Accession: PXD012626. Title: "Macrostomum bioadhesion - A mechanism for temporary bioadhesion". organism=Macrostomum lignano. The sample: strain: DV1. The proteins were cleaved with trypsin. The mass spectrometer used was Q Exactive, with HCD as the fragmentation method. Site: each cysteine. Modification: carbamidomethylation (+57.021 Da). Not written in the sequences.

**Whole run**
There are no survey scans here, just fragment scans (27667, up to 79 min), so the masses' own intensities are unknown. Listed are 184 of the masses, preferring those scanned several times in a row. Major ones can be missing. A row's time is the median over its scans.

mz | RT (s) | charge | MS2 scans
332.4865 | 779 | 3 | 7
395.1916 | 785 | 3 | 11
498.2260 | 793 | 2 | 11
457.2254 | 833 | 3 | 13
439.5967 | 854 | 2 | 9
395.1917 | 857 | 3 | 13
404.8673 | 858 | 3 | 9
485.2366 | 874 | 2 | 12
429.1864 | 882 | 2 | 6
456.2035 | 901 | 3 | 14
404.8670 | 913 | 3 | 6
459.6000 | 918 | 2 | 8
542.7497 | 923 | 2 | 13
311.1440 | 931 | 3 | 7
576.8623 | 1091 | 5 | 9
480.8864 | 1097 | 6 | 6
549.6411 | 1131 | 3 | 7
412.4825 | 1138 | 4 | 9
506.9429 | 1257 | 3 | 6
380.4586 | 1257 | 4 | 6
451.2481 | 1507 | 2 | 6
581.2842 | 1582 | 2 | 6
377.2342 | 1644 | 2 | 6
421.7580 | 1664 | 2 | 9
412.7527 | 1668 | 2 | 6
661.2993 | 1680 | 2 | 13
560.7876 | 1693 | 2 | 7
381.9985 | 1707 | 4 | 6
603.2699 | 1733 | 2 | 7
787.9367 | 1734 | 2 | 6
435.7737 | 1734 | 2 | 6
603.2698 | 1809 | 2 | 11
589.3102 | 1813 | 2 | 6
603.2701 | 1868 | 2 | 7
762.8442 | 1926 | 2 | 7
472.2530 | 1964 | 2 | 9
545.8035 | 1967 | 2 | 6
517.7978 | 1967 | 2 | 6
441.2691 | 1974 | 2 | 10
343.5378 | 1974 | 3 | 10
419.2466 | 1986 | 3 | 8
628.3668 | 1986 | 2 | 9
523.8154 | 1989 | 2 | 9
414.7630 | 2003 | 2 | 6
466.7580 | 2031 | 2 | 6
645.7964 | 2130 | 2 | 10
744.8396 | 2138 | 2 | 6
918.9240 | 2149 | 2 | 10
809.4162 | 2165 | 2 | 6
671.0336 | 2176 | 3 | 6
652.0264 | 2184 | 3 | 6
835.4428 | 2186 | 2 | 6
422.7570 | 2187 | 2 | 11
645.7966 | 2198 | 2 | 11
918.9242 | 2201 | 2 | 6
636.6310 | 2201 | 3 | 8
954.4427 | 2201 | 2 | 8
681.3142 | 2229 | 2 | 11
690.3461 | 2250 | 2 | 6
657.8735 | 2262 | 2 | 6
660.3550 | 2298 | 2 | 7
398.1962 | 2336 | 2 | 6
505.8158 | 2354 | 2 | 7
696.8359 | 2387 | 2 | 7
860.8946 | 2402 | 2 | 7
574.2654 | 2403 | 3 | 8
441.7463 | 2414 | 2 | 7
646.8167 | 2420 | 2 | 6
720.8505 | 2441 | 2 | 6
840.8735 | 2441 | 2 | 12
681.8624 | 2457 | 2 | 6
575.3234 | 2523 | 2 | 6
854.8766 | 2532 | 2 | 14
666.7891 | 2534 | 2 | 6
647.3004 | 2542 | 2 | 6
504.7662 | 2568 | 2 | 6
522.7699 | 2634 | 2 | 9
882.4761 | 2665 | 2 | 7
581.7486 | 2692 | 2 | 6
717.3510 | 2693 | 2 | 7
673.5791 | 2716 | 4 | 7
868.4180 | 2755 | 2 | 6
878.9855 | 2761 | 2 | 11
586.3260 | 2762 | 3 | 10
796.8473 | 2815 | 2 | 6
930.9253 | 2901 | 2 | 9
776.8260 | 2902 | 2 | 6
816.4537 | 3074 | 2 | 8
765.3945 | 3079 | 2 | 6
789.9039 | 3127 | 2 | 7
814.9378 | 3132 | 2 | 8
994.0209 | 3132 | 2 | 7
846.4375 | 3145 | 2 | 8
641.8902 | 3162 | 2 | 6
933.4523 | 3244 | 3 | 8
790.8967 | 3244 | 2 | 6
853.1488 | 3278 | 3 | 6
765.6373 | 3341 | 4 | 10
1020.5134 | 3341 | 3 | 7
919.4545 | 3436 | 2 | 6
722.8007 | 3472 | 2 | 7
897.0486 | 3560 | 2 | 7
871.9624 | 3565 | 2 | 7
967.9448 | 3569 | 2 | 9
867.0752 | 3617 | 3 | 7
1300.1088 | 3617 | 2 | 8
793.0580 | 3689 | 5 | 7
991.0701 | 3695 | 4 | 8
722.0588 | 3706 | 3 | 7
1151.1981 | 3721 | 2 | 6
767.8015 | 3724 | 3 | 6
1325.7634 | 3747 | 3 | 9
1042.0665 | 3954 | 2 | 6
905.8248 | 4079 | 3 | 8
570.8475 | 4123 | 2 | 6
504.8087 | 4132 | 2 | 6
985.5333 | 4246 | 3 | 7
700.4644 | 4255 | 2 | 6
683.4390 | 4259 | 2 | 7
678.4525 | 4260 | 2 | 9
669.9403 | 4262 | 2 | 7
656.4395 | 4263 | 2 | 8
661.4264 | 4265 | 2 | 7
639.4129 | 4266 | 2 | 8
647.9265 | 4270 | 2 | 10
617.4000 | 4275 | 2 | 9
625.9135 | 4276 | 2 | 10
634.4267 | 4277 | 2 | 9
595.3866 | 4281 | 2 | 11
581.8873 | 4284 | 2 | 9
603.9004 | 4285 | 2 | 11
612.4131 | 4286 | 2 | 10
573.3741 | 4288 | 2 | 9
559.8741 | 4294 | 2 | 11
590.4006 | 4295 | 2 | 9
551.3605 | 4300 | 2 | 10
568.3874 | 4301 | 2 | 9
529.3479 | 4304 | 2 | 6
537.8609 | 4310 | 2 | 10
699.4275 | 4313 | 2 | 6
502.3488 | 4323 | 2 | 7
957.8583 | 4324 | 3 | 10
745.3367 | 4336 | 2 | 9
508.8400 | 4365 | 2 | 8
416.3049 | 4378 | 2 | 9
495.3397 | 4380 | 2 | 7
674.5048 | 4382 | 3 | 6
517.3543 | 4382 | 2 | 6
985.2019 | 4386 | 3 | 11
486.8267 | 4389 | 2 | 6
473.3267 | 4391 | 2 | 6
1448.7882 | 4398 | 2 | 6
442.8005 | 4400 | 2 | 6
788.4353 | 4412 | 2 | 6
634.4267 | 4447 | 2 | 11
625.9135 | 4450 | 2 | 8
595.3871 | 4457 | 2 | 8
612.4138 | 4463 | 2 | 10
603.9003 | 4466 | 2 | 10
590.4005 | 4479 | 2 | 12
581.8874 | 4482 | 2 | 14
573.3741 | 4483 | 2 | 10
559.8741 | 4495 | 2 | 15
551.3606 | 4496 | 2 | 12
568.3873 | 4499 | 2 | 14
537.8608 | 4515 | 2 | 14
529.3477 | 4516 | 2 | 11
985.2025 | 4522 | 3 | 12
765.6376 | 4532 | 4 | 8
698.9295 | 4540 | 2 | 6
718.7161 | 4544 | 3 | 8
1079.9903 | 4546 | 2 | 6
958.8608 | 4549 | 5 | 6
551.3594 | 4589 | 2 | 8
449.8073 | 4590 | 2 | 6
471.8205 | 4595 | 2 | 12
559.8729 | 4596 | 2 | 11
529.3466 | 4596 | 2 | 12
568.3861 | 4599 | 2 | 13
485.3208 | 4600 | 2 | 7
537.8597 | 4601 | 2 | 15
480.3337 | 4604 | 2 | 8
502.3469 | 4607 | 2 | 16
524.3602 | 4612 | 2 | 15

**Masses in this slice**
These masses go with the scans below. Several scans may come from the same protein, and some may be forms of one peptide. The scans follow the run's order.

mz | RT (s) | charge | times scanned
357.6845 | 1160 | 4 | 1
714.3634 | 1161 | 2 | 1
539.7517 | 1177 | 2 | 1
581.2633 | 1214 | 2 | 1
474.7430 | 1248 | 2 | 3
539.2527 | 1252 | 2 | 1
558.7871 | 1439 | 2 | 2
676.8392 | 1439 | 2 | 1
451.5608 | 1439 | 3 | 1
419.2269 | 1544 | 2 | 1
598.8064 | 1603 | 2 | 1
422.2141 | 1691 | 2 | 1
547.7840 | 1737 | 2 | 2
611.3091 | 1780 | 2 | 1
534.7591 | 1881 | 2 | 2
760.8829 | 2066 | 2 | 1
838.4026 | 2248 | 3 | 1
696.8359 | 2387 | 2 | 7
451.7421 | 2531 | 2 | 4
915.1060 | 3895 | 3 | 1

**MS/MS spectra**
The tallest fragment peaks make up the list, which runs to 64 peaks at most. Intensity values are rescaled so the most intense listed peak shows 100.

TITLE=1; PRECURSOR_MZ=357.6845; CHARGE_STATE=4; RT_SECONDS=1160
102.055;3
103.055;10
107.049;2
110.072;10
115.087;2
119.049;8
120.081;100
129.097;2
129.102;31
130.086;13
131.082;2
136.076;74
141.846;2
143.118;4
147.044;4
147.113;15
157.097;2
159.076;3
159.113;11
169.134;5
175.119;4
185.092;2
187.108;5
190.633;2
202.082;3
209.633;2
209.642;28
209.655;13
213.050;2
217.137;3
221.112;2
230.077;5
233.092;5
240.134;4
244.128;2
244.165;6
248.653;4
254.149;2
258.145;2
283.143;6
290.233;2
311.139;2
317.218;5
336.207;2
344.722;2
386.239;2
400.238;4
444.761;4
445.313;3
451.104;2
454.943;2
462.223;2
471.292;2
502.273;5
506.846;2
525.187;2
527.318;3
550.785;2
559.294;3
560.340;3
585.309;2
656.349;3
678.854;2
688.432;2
Ions assigned:
immonium E	102.055
immonium F	120.081
y1-H2O	129.102
y1-NH3	130.086
immonium Y	136.076
y1	147.113
y3^2	159.113
ND-CO internal	202.082
ND internal	230.077
EK-H2O internal	240.134
KD internal	244.128
EK internal	258.145
a2	283.143
b2	311.139
y3	317.218
y6-NH3^2	336.207
y6^2	344.722
y7-H2O^2	400.238
y8^2	444.761
y4	445.313
y9^2	502.273
y10-NH3^2	550.785
y10^2	559.294
y5	560.340
y6	688.432
ID: FYNDAEKDKGIK - firm, 99%

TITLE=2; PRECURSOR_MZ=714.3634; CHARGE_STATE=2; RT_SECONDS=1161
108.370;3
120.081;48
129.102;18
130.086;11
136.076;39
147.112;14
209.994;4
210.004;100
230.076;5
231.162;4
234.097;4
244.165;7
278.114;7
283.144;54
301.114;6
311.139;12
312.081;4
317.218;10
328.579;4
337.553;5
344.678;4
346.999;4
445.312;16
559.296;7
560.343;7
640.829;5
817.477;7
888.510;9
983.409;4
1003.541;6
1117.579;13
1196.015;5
The same neutral mass as scan 1, at another charge and at about the same time. Shared peaks include scan 1's b2, y1, y3, y4, y5 and y10^2.
Ions assigned:
immonium F	120.081
y1-H2O	129.102
y1-NH3	130.086
immonium Y	136.076
y1	147.112
ND internal	230.076
YN internal	278.114
a2	283.144
NDA internal	301.114
b2	311.139
y3	317.218
y4	445.312
y10^2	559.296
y5	560.343
y11^2	640.829
y7	817.477
y8	888.510
b8	983.409
y9	1003.541
y10	1117.579
ID: FYNDAEKDKGIK - firm, 99%

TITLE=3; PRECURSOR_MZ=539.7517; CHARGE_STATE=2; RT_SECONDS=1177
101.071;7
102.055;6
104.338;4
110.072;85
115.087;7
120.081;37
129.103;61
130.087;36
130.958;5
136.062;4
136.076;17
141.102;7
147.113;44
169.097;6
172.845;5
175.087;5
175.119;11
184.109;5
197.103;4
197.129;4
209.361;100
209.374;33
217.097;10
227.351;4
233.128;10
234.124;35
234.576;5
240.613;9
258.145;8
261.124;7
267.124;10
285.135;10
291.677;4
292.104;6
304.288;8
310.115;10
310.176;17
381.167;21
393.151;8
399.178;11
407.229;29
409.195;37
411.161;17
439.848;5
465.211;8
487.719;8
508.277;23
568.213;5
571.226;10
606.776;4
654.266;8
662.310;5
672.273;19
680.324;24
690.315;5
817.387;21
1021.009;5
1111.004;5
Ions assigned:
immonium H	110.072
immonium F	120.081
y1-H2O	129.103
y1-NH3	130.087
immonium Y	136.076
y1	147.113
PY-CO internal	233.128
a2	234.124
PY internal	261.124
FH internal	285.135
HGD internal	310.115
y2	310.176
b3-H2O	381.167
b3	399.178
y3	407.229
y7^2	409.195
HGDT internal	411.161
y4	508.277
b5	571.226
b6-H2O	654.266
y6-H2O	662.310
b6	672.273
y6	680.324
y7	817.387
ID: NFHGDTPYK - firm, 99%

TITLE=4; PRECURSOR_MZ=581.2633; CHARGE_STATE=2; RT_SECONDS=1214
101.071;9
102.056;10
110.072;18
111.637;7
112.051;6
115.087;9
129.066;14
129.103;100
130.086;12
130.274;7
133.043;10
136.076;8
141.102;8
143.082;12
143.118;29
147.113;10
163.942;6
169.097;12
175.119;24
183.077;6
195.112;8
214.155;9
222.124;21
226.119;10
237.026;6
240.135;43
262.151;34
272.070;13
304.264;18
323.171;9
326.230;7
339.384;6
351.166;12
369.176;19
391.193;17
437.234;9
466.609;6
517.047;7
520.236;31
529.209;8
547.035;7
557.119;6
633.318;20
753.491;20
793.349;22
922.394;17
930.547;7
Ions assigned:
immonium Q	101.071
immonium E	102.056
immonium C(cam)	133.043
y1	175.119
b2-H2O	222.124
b2	240.135
y2	262.151
b3-H2O	351.166
b3	369.176
y3	391.193
y4	520.236
b4	529.209
y5	633.318
y6	793.349
y7	922.394
ID: (pyro)-QKECLEESR - firm, 99%

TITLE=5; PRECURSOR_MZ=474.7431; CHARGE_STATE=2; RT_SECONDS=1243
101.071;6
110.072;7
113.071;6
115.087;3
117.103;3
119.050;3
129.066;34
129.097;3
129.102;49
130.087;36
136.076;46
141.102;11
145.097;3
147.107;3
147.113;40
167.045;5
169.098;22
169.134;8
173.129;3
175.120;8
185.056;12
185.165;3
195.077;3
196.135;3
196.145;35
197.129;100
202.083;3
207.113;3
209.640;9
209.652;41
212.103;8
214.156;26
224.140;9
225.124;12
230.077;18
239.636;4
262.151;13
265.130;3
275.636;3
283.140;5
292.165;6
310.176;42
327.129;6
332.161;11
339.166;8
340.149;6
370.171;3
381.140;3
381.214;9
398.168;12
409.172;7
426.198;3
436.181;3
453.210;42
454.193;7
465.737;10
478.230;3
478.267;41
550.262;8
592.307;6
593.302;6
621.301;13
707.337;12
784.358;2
Ions assigned:
a1	101.071
y1-H2O	129.102
y1-NH3	130.087
immonium Y	136.076
PA-CO internal	141.102
y1	147.113
PA internal	169.098
DN-CO internal	202.083
NP internal	212.103
a2	214.156
b2-H2O	224.140
b2-NH3	225.124
DN internal	230.077
y4^2	239.636
NPA internal	283.140
y2-H2O	292.165
y2	310.176
DNP internal	327.129
PAY internal	332.161
b3-H2O	339.166
b3-NH3	340.149
y3	381.214
DNPA internal	398.168
b4-H2O	453.210
b4-NH3	454.193
parent-H2O^2	465.737
y4	478.267
b5-H2O	550.262
y5	592.307
b6-H2O	621.301
y6	707.337
b7-H2O	784.358
ID: QIDNPAYK - firm, 99%

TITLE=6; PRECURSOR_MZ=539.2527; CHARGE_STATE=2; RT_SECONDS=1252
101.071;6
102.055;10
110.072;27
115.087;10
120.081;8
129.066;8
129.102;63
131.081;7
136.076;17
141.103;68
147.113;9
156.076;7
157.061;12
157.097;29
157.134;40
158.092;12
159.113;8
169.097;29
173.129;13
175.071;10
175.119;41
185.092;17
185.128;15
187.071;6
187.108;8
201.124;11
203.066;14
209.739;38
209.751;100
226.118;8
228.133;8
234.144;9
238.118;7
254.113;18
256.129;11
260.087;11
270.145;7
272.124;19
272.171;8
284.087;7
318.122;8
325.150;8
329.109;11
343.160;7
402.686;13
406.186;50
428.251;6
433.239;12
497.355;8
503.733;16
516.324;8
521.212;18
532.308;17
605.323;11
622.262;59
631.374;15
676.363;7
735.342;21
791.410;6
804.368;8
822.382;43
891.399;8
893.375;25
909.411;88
Ions assigned:
a2	141.103
SS-H2O internal	157.061
PS-CO internal	157.097
y1-NH3	158.092
b2	169.097
SL-CO internal	173.129
SS internal	175.071
y1	175.119
PS internal	185.092
DA internal	187.071
SL internal	201.124
a3	228.133
b3-H2O	238.118
PSS-H2O internal	254.113
b3	256.129
PSS internal	272.124
y2-NH3	318.122
b4-H2O	325.150
b4	343.160
y7-H2O^2	402.686
y3	406.186
y9^2	503.733
y4	521.212
y5	622.262
y6	735.342
y7-H2O	804.368
y7	822.382
y8-H2O	891.399
y8	909.411
ID: APSSLTDACR - firm, 99%

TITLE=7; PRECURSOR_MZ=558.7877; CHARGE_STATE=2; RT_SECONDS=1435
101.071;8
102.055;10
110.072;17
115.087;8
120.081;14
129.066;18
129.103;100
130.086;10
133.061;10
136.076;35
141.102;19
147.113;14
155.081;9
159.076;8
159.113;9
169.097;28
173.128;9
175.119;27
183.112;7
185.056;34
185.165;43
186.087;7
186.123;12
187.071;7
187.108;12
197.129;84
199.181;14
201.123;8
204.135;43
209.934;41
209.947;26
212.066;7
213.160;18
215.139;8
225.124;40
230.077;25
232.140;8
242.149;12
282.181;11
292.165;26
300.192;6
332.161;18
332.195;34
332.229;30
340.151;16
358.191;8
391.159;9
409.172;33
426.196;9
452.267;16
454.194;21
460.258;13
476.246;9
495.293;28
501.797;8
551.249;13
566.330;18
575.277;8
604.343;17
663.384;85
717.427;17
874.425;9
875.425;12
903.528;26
Ions assigned:
immonium Q	101.071
y1-H2O	129.103
y1-NH3	130.086
immonium Y	136.076
y1	147.113
y2-H2O	186.123
y2-NH3	187.108
a2	197.129
y2	204.135
b2	225.124
PAY internal	332.161
y6^2	332.195
y3	332.229
b3	340.151
a4	426.196
b4	454.194
PAYK internal	460.258
y4	495.293
b5	551.249
y5	566.330
y6	663.384
y8-NH3	875.425
ID: (pyro)-QIDNPAYKGK - firm, 99%

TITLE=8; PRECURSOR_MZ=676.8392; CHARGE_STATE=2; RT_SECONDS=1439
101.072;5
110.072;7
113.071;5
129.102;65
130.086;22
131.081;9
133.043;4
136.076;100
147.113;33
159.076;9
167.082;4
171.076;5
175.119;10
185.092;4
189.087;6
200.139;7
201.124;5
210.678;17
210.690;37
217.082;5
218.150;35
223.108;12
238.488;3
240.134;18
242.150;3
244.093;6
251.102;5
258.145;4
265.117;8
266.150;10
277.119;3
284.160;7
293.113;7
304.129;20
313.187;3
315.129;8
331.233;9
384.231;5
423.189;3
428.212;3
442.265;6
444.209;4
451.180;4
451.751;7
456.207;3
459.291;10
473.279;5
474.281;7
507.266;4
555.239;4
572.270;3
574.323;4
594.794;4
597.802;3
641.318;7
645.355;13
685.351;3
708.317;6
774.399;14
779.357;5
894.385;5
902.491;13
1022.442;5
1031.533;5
Ions assigned:
immonium Q	101.072
y1-H2O	129.102
y1-NH3	130.086
a2	131.081
immonium Y	136.076
y1	147.113
b2	159.076
y2-H2O	200.139
y2-NH3	201.124
y2	218.150
SY-CO internal	223.108
EK-H2O internal	240.134
QL internal	242.150
DQ internal	244.093
SY internal	251.102
EK internal	258.145
YE-CO internal	265.117
YE internal	293.113
b3-H2O	304.129
QLA internal	313.187
ADQ internal	315.129
y3	331.233
a4	423.189
ADQL internal	428.212
y4-NH3	442.265
KEAD internal	444.209
b4	451.180
y8^2	451.751
y4	459.291
y9-H2O^2	507.266
y5	574.323
y10^2	597.802
y11^2	641.318
y6	645.355
b6	708.317
y7	774.399
b7	779.357
b8	894.385
y8	902.491
b9	1022.442
y9	1031.533
ID: ASYEKEADQLAK - firm, 99%

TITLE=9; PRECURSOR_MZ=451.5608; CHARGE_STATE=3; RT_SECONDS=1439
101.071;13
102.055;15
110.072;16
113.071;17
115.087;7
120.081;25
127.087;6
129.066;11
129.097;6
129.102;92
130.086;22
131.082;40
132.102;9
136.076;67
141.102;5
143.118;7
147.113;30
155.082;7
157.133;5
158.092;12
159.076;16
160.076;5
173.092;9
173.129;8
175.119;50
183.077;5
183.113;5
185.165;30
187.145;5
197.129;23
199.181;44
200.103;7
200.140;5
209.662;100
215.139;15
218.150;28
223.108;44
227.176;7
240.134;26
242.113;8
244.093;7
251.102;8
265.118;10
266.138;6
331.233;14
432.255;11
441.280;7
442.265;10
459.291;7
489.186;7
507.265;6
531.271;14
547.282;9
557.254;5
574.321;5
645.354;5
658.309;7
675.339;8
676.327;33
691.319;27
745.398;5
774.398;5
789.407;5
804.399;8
The same neutral mass as scan 8, in a different charge state and at about the same time. The peaks in common include scan 8's b2, y1, y2, y3, y4, y5, y6 and y7.
Ions assigned:
immonium Q	101.071
immonium E	102.055
y1-H2O	129.102
y1-NH3	130.086
a2	131.082
immonium Y	136.076
y1	147.113
b2	159.076
y2-H2O	200.140
y2	218.150
y3	331.233
y4-H2O	441.280
y4-NH3	442.265
y4	459.291
y9-H2O^2	507.265
y5	574.321
y6	645.354
y7	774.398
ID: ASYEKEADQLAK - firm, 99%

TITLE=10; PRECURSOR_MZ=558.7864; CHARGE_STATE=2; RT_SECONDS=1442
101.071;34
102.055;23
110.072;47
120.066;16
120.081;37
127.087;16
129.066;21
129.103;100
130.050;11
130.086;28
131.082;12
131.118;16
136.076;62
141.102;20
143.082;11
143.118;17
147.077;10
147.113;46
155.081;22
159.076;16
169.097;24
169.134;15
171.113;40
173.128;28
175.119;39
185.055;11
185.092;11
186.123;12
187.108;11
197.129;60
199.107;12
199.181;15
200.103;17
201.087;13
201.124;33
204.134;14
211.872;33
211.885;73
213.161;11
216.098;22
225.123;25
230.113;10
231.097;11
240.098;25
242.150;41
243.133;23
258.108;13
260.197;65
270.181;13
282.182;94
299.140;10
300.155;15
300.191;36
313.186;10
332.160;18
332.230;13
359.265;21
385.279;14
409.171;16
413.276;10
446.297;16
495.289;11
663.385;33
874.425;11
The same precursor as scan 7 and at about the same time. Shared peaks include that scan's b2, y1, y2, y3, y4 and y6.
Ions assigned:
immonium Q	101.071
y1-H2O	129.103
y1-NH3	130.086
immonium Y	136.076
y1	147.113
y2-H2O	186.123
y2-NH3	187.108
a2	197.129
y2	204.134
b2	225.123
y3	332.230
y4	495.289
y6	663.385
ID: (pyro)-QIDNPAYKGK - firm, 99%

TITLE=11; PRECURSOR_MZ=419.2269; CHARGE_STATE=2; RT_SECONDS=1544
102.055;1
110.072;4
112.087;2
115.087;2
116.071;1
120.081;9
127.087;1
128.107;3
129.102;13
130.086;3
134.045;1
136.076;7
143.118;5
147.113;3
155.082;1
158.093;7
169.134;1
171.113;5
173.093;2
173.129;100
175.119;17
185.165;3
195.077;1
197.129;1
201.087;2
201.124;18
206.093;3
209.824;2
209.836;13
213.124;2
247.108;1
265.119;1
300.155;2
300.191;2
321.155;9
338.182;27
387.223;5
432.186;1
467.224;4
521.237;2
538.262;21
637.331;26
Ions assigned:
immonium E	102.055
immonium R-NH3	112.087
immonium Y	136.076
VA-CO internal	143.118
y1-NH3	158.093
VA internal	171.113
AE-CO internal	173.093
a2	173.129
y1	175.119
AE internal	201.087
b2	201.124
VAE internal	300.155
b3	300.191
y2-NH3	321.155
y2	338.182
y3	467.224
y4-NH3	521.237
y4	538.262
y5	637.331
ID: SLVAEYR - firm, 99%

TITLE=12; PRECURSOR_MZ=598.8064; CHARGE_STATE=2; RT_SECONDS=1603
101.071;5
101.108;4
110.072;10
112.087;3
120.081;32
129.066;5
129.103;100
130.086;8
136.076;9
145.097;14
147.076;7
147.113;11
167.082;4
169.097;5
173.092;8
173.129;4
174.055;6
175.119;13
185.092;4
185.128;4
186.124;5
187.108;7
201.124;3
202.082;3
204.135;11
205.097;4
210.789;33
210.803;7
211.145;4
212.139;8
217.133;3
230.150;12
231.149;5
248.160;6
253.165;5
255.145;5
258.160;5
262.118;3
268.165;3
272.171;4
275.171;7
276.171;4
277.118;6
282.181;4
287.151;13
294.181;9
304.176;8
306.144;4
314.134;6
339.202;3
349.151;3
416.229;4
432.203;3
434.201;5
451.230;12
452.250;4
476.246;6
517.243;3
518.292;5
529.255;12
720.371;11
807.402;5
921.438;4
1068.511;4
Ions assigned:
a1	101.108
immonium F	120.081
y1-H2O	129.103
y1-NH3	130.086
y1	147.113
y2-H2O	186.124
y2-NH3	187.108
y2	204.135
b2-H2O	258.160
y3	275.171
b2	276.171
FNS internal	349.151
y5	476.246
b10-NH3^2	517.243
y7	720.371
y8	807.402
y9	921.438
y10	1068.511
ID: KFNSPFSNAGK - firm, 99%

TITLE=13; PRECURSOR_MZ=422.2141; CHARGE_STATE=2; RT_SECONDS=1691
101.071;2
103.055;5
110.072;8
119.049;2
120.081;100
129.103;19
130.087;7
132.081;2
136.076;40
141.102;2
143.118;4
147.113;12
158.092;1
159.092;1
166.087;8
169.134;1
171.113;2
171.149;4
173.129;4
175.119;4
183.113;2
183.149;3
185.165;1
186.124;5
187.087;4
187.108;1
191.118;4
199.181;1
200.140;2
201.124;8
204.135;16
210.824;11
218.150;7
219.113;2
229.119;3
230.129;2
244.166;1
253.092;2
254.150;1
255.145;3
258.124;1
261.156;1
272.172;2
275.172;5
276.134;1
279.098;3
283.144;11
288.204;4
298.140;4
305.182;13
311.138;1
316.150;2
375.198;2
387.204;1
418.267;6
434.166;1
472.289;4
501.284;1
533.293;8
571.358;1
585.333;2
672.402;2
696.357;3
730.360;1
Ions assigned:
immonium F	120.081
y1-H2O	129.103
y1-NH3	130.087
immonium Y	136.076
y1	147.113
y2-H2O	200.140
y2-NH3	201.124
y2	218.150
DI internal	229.119
YD internal	279.098
a2	283.144
DIS-H2O internal	298.140
y3	305.182
b2	311.138
DIS internal	316.150
y4	418.267
y5	533.293
y6	696.357
ID: FYDISAK - firm, 99%

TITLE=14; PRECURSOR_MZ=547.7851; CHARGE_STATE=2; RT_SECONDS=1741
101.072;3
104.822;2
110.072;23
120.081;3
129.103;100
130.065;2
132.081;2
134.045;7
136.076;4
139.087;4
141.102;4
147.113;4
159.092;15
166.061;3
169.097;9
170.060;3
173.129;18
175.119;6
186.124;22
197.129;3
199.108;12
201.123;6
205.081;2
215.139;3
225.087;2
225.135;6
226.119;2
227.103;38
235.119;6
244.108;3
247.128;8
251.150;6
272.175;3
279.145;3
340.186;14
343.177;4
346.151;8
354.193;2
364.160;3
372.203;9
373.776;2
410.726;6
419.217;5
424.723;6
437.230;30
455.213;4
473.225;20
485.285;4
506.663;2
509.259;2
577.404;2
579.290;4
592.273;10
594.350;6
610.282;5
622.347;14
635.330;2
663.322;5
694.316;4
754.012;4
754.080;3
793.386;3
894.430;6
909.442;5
Ions assigned:
immonium H	110.072
y1	134.045
immonium W	159.092
b2-NH3	169.097
b2	186.124
y2	247.128
PEI internal	340.186
HPE-H2O internal	346.151
b3-H2O	354.193
HPE internal	364.160
b3	372.203
b7^2	424.723
WIH internal	437.230
y4-H2O	455.213
y4	473.225
b4	485.285
y5-H2O	592.273
a5	594.350
y5	610.282
b5	622.347
y7	909.442
ID: GKWIHPEID - firm, 99%

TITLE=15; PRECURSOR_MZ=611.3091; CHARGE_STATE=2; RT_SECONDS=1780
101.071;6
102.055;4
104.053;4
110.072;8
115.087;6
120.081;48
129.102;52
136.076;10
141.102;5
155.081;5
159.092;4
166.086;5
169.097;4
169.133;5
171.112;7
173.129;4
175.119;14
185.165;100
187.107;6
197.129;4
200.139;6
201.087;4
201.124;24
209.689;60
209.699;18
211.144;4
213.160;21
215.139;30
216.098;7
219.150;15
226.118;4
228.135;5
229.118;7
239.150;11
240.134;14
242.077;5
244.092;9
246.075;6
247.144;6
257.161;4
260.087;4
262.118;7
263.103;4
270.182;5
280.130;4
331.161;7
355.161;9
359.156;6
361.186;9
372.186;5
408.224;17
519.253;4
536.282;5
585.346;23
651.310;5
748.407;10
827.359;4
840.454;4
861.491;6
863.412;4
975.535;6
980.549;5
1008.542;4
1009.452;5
Ions assigned:
immonium Q	101.071
immonium F	120.081
y1	166.086
a2	185.165
b2	213.160
GSD-H2O internal	242.077
GSD internal	260.087
y2-H2O	262.118
y2-NH3	263.103
b3	270.182
y2	280.130
GSDV internal	359.156
DQK internal	372.186
y3	408.224
y4-NH3	519.253
y4	536.282
y5	651.310
y9	1009.452
ID: VLGSDVDQKNF - good, 95%

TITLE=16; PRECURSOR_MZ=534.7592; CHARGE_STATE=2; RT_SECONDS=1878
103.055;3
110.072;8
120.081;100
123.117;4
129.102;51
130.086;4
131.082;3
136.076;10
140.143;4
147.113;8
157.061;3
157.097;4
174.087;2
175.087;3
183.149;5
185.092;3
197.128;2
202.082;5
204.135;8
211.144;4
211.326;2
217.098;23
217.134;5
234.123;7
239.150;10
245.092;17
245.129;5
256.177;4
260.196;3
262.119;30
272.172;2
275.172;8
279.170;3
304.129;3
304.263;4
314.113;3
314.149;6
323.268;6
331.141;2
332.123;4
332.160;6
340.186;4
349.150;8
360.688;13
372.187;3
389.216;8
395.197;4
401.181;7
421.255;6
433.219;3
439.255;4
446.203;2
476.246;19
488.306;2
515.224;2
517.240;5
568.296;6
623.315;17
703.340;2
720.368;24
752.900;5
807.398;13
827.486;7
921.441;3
Compared with scan 12, the neutral mass is about 128.09 Da lighter. Recurring here: scan 12's y1, y2, y3, y5, y7, y8 and y9.
Ions assigned:
immonium F	120.081
y1-H2O	129.102
y1-NH3	130.086
y1	147.113
SP-CO internal	157.097
NS-CO internal	174.087
SP internal	185.092
NS internal	202.082
y2	204.135
PF-CO internal	217.134
a2	234.123
b2-NH3	245.092
PF internal	245.129
b2	262.119
y3	275.172
SPF-H2O internal	314.149
b3-H2O	331.141
b3-NH3	332.123
SPF internal	332.160
b3	349.150
y7^2	360.688
y4-NH3	372.187
y4	389.216
y8-H2O^2	395.197
b4	446.203
y5	476.246
PFSNA internal	517.240
y6	623.315
y7-NH3	703.340
y7	720.368
y8	807.398
y9	921.441
ID: FNSPFSNAGK - firm, 99%

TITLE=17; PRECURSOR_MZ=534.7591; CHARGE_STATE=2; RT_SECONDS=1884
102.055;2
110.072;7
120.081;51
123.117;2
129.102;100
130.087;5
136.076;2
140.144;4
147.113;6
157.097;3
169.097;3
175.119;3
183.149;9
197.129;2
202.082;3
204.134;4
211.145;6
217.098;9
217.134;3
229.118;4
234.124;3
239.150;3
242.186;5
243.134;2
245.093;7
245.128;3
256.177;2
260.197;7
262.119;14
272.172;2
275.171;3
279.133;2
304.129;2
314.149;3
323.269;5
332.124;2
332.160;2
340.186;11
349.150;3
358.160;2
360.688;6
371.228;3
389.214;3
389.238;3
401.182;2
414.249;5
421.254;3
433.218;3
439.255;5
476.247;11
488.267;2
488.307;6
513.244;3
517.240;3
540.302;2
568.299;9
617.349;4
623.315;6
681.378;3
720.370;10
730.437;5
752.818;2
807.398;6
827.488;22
Same precursor as scan 16 and at about the same time. Shared peaks include scan 16's y2, y3, y4, y5, y6, y7, y7^2 and y8.
Ions assigned:
immonium F	120.081
y1-H2O	129.102
y1-NH3	130.087
y1	147.113
y2	204.134
a2	234.124
b2-NH3	245.093
b2	262.119
y3	275.171
SPF-H2O internal	314.149
b3-NH3	332.124
SPF internal	332.160
b3	349.150
y7^2	360.688
y4	389.214
y5	476.247
PFSNA internal	517.240
y6	623.315
y7	720.370
y8	807.398
ID: FNSPFSNAGK - firm, 99%

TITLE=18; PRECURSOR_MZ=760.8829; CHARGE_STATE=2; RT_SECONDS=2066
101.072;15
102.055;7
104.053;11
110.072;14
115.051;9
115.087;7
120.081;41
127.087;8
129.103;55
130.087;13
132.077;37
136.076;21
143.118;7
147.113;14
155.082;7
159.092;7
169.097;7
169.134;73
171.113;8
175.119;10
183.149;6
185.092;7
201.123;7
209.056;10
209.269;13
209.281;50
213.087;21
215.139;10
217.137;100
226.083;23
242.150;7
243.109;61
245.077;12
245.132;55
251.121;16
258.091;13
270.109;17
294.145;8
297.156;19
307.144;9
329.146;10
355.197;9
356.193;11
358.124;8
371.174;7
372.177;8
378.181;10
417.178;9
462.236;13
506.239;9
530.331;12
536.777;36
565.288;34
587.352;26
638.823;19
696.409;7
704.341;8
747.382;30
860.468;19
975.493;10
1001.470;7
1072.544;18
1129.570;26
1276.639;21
Ions assigned:
immonium M	104.053
immonium F	120.081
GP-CO internal	127.087
y1-H2O	129.103
y1-NH3	130.087
y1	147.113
GP internal	155.082
PD-CO internal	185.092
PD internal	213.087
a2	217.137
b2	245.132
GPD internal	270.109
FGPD internal	417.178
y5	530.331
y10^2	536.777
y11^2	565.288
y6	587.352
y12^2	638.823
y13^2	704.341
y7	747.382
y8	860.468
y9	975.493
y10	1072.544
y11	1129.570
y12	1276.639
ID: IMFGPDICGPGTKK - firm, 99%

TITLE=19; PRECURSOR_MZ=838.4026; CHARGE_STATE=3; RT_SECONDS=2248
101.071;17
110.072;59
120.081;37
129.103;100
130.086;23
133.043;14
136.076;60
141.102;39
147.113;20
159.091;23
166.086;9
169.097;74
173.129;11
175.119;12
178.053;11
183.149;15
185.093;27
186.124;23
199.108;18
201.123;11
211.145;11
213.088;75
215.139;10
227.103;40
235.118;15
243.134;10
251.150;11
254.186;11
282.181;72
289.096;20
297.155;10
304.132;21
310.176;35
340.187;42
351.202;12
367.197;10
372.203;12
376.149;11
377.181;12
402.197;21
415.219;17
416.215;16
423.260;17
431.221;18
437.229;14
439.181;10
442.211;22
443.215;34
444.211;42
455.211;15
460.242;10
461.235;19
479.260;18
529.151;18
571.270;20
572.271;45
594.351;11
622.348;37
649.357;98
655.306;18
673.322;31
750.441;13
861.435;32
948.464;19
Relative to scan 14, this peptide measures about 1418.63 Da heavier. Shared peaks include that scan's b2, b3 and b5.
Ions assigned:
immonium H	110.072
y1-H2O	129.103
y1-NH3	130.086
immonium Y	136.076
y1	147.113
immonium W	159.091
b2-NH3	169.097
b2	186.124
y2	310.176
PEI internal	340.187
b3	372.203
PDY internal	376.149
b7-NH3^2	416.215
y3	423.260
y7^2	431.221
WIH internal	437.229
PDPE internal	439.181
PEID internal	455.211
a5	594.351
b5	622.348
y5	649.357
y7	861.435
y8	948.464
ID: GKWIHPEIDNPDYSPDPELYK - good, 90%

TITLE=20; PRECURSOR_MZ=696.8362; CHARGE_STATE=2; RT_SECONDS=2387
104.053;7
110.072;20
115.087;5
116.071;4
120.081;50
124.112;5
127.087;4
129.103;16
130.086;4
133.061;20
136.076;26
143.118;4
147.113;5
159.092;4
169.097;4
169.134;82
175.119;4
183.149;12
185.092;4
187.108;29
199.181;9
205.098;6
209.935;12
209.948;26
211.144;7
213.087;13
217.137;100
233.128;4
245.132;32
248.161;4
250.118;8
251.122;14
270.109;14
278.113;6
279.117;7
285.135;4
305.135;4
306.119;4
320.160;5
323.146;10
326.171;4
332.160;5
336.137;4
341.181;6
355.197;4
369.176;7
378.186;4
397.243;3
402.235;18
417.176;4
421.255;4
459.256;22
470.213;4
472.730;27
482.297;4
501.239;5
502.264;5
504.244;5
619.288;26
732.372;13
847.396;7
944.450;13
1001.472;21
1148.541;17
Against scan 18, the neutral mass is about 128.09 Da lighter. Shared peaks include scan 18's b2 and y1. Shifted by that mass: that scan's y5 to 402.235 (y4 here), y6 to 459.256 (y5 here), y7 to 619.288 (y6 here), y8 to 732.372 (y7 here), y9 to 847.396 (y8 here).
Ions assigned:
immonium M	104.053
immonium F	120.081
y1-H2O	129.103
y1-NH3	130.086
y1	147.113
PD-CO internal	185.092
FG internal	205.098
PD internal	213.087
a2	217.137
b2	245.132
y2	248.161
MF-CO internal	251.122
GPD internal	270.109
MF internal	279.117
PDI internal	326.171
MFG internal	336.137
y4	402.235
FGPD internal	417.176
y5	459.256
y9^2	472.730
y10^2	501.239
y6	619.288
y7	732.372
y8	847.396
y9	944.450
y10	1001.472
y11	1148.541
ID: IMFGPDICGPGTK - firm, 99%

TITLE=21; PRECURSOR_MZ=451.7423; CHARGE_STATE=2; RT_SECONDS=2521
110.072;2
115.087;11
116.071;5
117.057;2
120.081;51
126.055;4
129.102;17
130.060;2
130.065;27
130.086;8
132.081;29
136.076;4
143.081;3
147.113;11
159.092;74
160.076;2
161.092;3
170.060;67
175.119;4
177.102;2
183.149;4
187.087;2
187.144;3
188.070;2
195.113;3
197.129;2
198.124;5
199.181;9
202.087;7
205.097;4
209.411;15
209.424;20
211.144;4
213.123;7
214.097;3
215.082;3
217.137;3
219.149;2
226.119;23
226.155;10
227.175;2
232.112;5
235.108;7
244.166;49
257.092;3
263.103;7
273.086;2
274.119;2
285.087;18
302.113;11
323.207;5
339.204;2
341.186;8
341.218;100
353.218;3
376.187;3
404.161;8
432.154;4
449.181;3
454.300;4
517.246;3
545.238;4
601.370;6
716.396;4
Ions assigned:
immonium F	120.081
y1-H2O	129.102
y1-NH3	130.086
y1	147.113
immonium W	159.092
LP-CO internal	183.149
PP internal	195.113
LP internal	211.144
y2-H2O	226.155
DF-CO internal	235.108
y2	244.166
DF internal	263.103
a2	274.119
b2	302.113
y3-H2O	323.207
y3	341.218
DFL internal	376.187
b3	449.181
y4	454.300
y5	601.370
y6	716.396
ID: WDFLPPK - firm, 99%

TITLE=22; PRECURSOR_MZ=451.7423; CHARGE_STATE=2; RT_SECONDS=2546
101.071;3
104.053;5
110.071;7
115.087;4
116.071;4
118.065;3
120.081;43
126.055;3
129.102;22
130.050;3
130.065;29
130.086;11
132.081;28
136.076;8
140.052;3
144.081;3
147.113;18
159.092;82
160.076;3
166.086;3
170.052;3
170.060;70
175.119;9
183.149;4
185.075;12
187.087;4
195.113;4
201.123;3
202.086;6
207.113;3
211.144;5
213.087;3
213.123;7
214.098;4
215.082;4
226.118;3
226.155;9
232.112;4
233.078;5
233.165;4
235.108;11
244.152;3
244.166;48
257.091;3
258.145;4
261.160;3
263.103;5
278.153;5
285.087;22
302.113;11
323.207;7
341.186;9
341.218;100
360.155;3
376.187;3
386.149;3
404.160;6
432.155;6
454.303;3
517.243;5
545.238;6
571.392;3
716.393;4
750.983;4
Same precursor as scan 21 and at about the same time. Shared peaks include that scan's b2, y1, y2, y3, y4 and y6.
Ions assigned:
immonium F	120.081
y1-H2O	129.102
y1-NH3	130.086
y1	147.113
immonium W	159.092
LP-CO internal	183.149
PP internal	195.113
LP internal	211.144
y2-H2O	226.155
FL-CO internal	233.165
DF-CO internal	235.108
y2	244.166
FL internal	261.160
DF internal	263.103
b2	302.113
y3-H2O	323.207
y3	341.218
DFL internal	376.187
y4	454.303
y6	716.393
ID: WDFLPPK - firm, 99%

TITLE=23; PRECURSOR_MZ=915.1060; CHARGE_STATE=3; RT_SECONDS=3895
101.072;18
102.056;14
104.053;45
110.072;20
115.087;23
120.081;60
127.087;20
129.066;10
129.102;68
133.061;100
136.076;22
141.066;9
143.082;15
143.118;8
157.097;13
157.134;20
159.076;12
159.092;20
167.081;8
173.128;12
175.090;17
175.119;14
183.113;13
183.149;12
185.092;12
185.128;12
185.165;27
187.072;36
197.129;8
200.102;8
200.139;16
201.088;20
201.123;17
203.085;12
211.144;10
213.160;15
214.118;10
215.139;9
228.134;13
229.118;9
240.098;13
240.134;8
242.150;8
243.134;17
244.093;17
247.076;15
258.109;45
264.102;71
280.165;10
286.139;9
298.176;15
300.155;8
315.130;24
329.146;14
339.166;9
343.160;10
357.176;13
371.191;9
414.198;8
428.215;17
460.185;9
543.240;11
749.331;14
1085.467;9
Ions assigned:
immonium Q	101.072
immonium E	102.056
immonium M	104.053
a2	115.087
y1	133.061
b2	143.082
b3	200.102
GVG internal	214.118
GEA-H2O internal	240.098
AGD internal	244.093
y2-NH3	247.076
GEA internal	258.109
y2	264.102
GDL internal	286.139
AEV internal	300.155
b4	315.130
GEAA internal	329.146
GVGE internal	343.160
LDQ internal	357.176
LEQ internal	371.191
EQVG internal	414.198
b5	428.215
b6	543.240
b11	1085.467
ID: AAGDLDQDAEVLKEALEQVGVGEAAMN - good, 90%

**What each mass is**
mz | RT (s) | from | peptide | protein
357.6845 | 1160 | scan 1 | FYNDAEKDKGIK | Calreticulin (A0A267FN87)
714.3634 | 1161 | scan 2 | FYNDAEKDKGIK | Calreticulin (A0A267FN87)
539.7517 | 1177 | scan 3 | NFHGDTPYK | Calreticulin (A0A267FN87)
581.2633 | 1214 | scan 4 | (pyro)-QKECLEESR | Tubulin-specific chaperone A (A0A267DM21)
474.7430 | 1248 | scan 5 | QIDNPAYK | Calreticulin (A0A267FN87)
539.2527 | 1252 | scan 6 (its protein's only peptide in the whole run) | APSSLTDACR | MICOS complex subunit MIC13 (A0A267ER56) (rests on one peptide)
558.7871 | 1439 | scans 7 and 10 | (pyro)-QIDNPAYKGK | Calreticulin (A0A267FN87)
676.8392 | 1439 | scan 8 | ASYEKEADQLAK | Tubulin-specific chaperone A (A0A267DM21)
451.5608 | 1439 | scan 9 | ASYEKEADQLAK | Tubulin-specific chaperone A (A0A267DM21)
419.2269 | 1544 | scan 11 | SLVAEYR | Tubulin-specific chaperone A (A0A267DM21)
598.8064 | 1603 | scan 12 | KFNSPFSNAGK | Calreticulin (A0A267FN87)
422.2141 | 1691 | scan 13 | FYDISAK | a variant or close relative of Calreticulin (A0A267FN87)
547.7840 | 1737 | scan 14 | GKWIHPEID | Calreticulin (A0A267FN87)
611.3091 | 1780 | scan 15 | VLGSDVDQKNF | Calreticulin (A0A267FN87)
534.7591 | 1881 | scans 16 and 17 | FNSPFSNAGK | Calreticulin (A0A267FN87)
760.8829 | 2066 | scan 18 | IMFGPDICGPGTKK | Calreticulin (A0A267FN87)
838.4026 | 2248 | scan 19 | GKWIHPEIDNPDYSPDPELYK | Calreticulin (A0A267FN87)
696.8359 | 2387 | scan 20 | IMFGPDICGPGTK | Calreticulin (A0A267FN87)
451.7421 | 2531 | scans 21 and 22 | WDFLPPK | Calreticulin (A0A267FN87)
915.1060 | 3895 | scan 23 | AAGDLDQDAEVLKEALEQVGVGEAAMN | Tubulin-specific chaperone A (A0A267DM21)

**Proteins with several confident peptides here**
- Scans 1, 2, 3, 5, 7, 10, 12, 13, 14, 15, 16, 17, 18, 19, 20, 21 and 22: 13 peptides of Calreticulin (BOX15_Mlig004264g3, A0A267FN87) or of its close relatives.
- Scans 4, 8, 9, 11 and 23: 4 peptides of Tubulin-specific chaperone A (BOX15_Mlig003020g2, A0A267DM21). These scans cover residues 25-36, 54-62 and 81-114 of its 114 residues.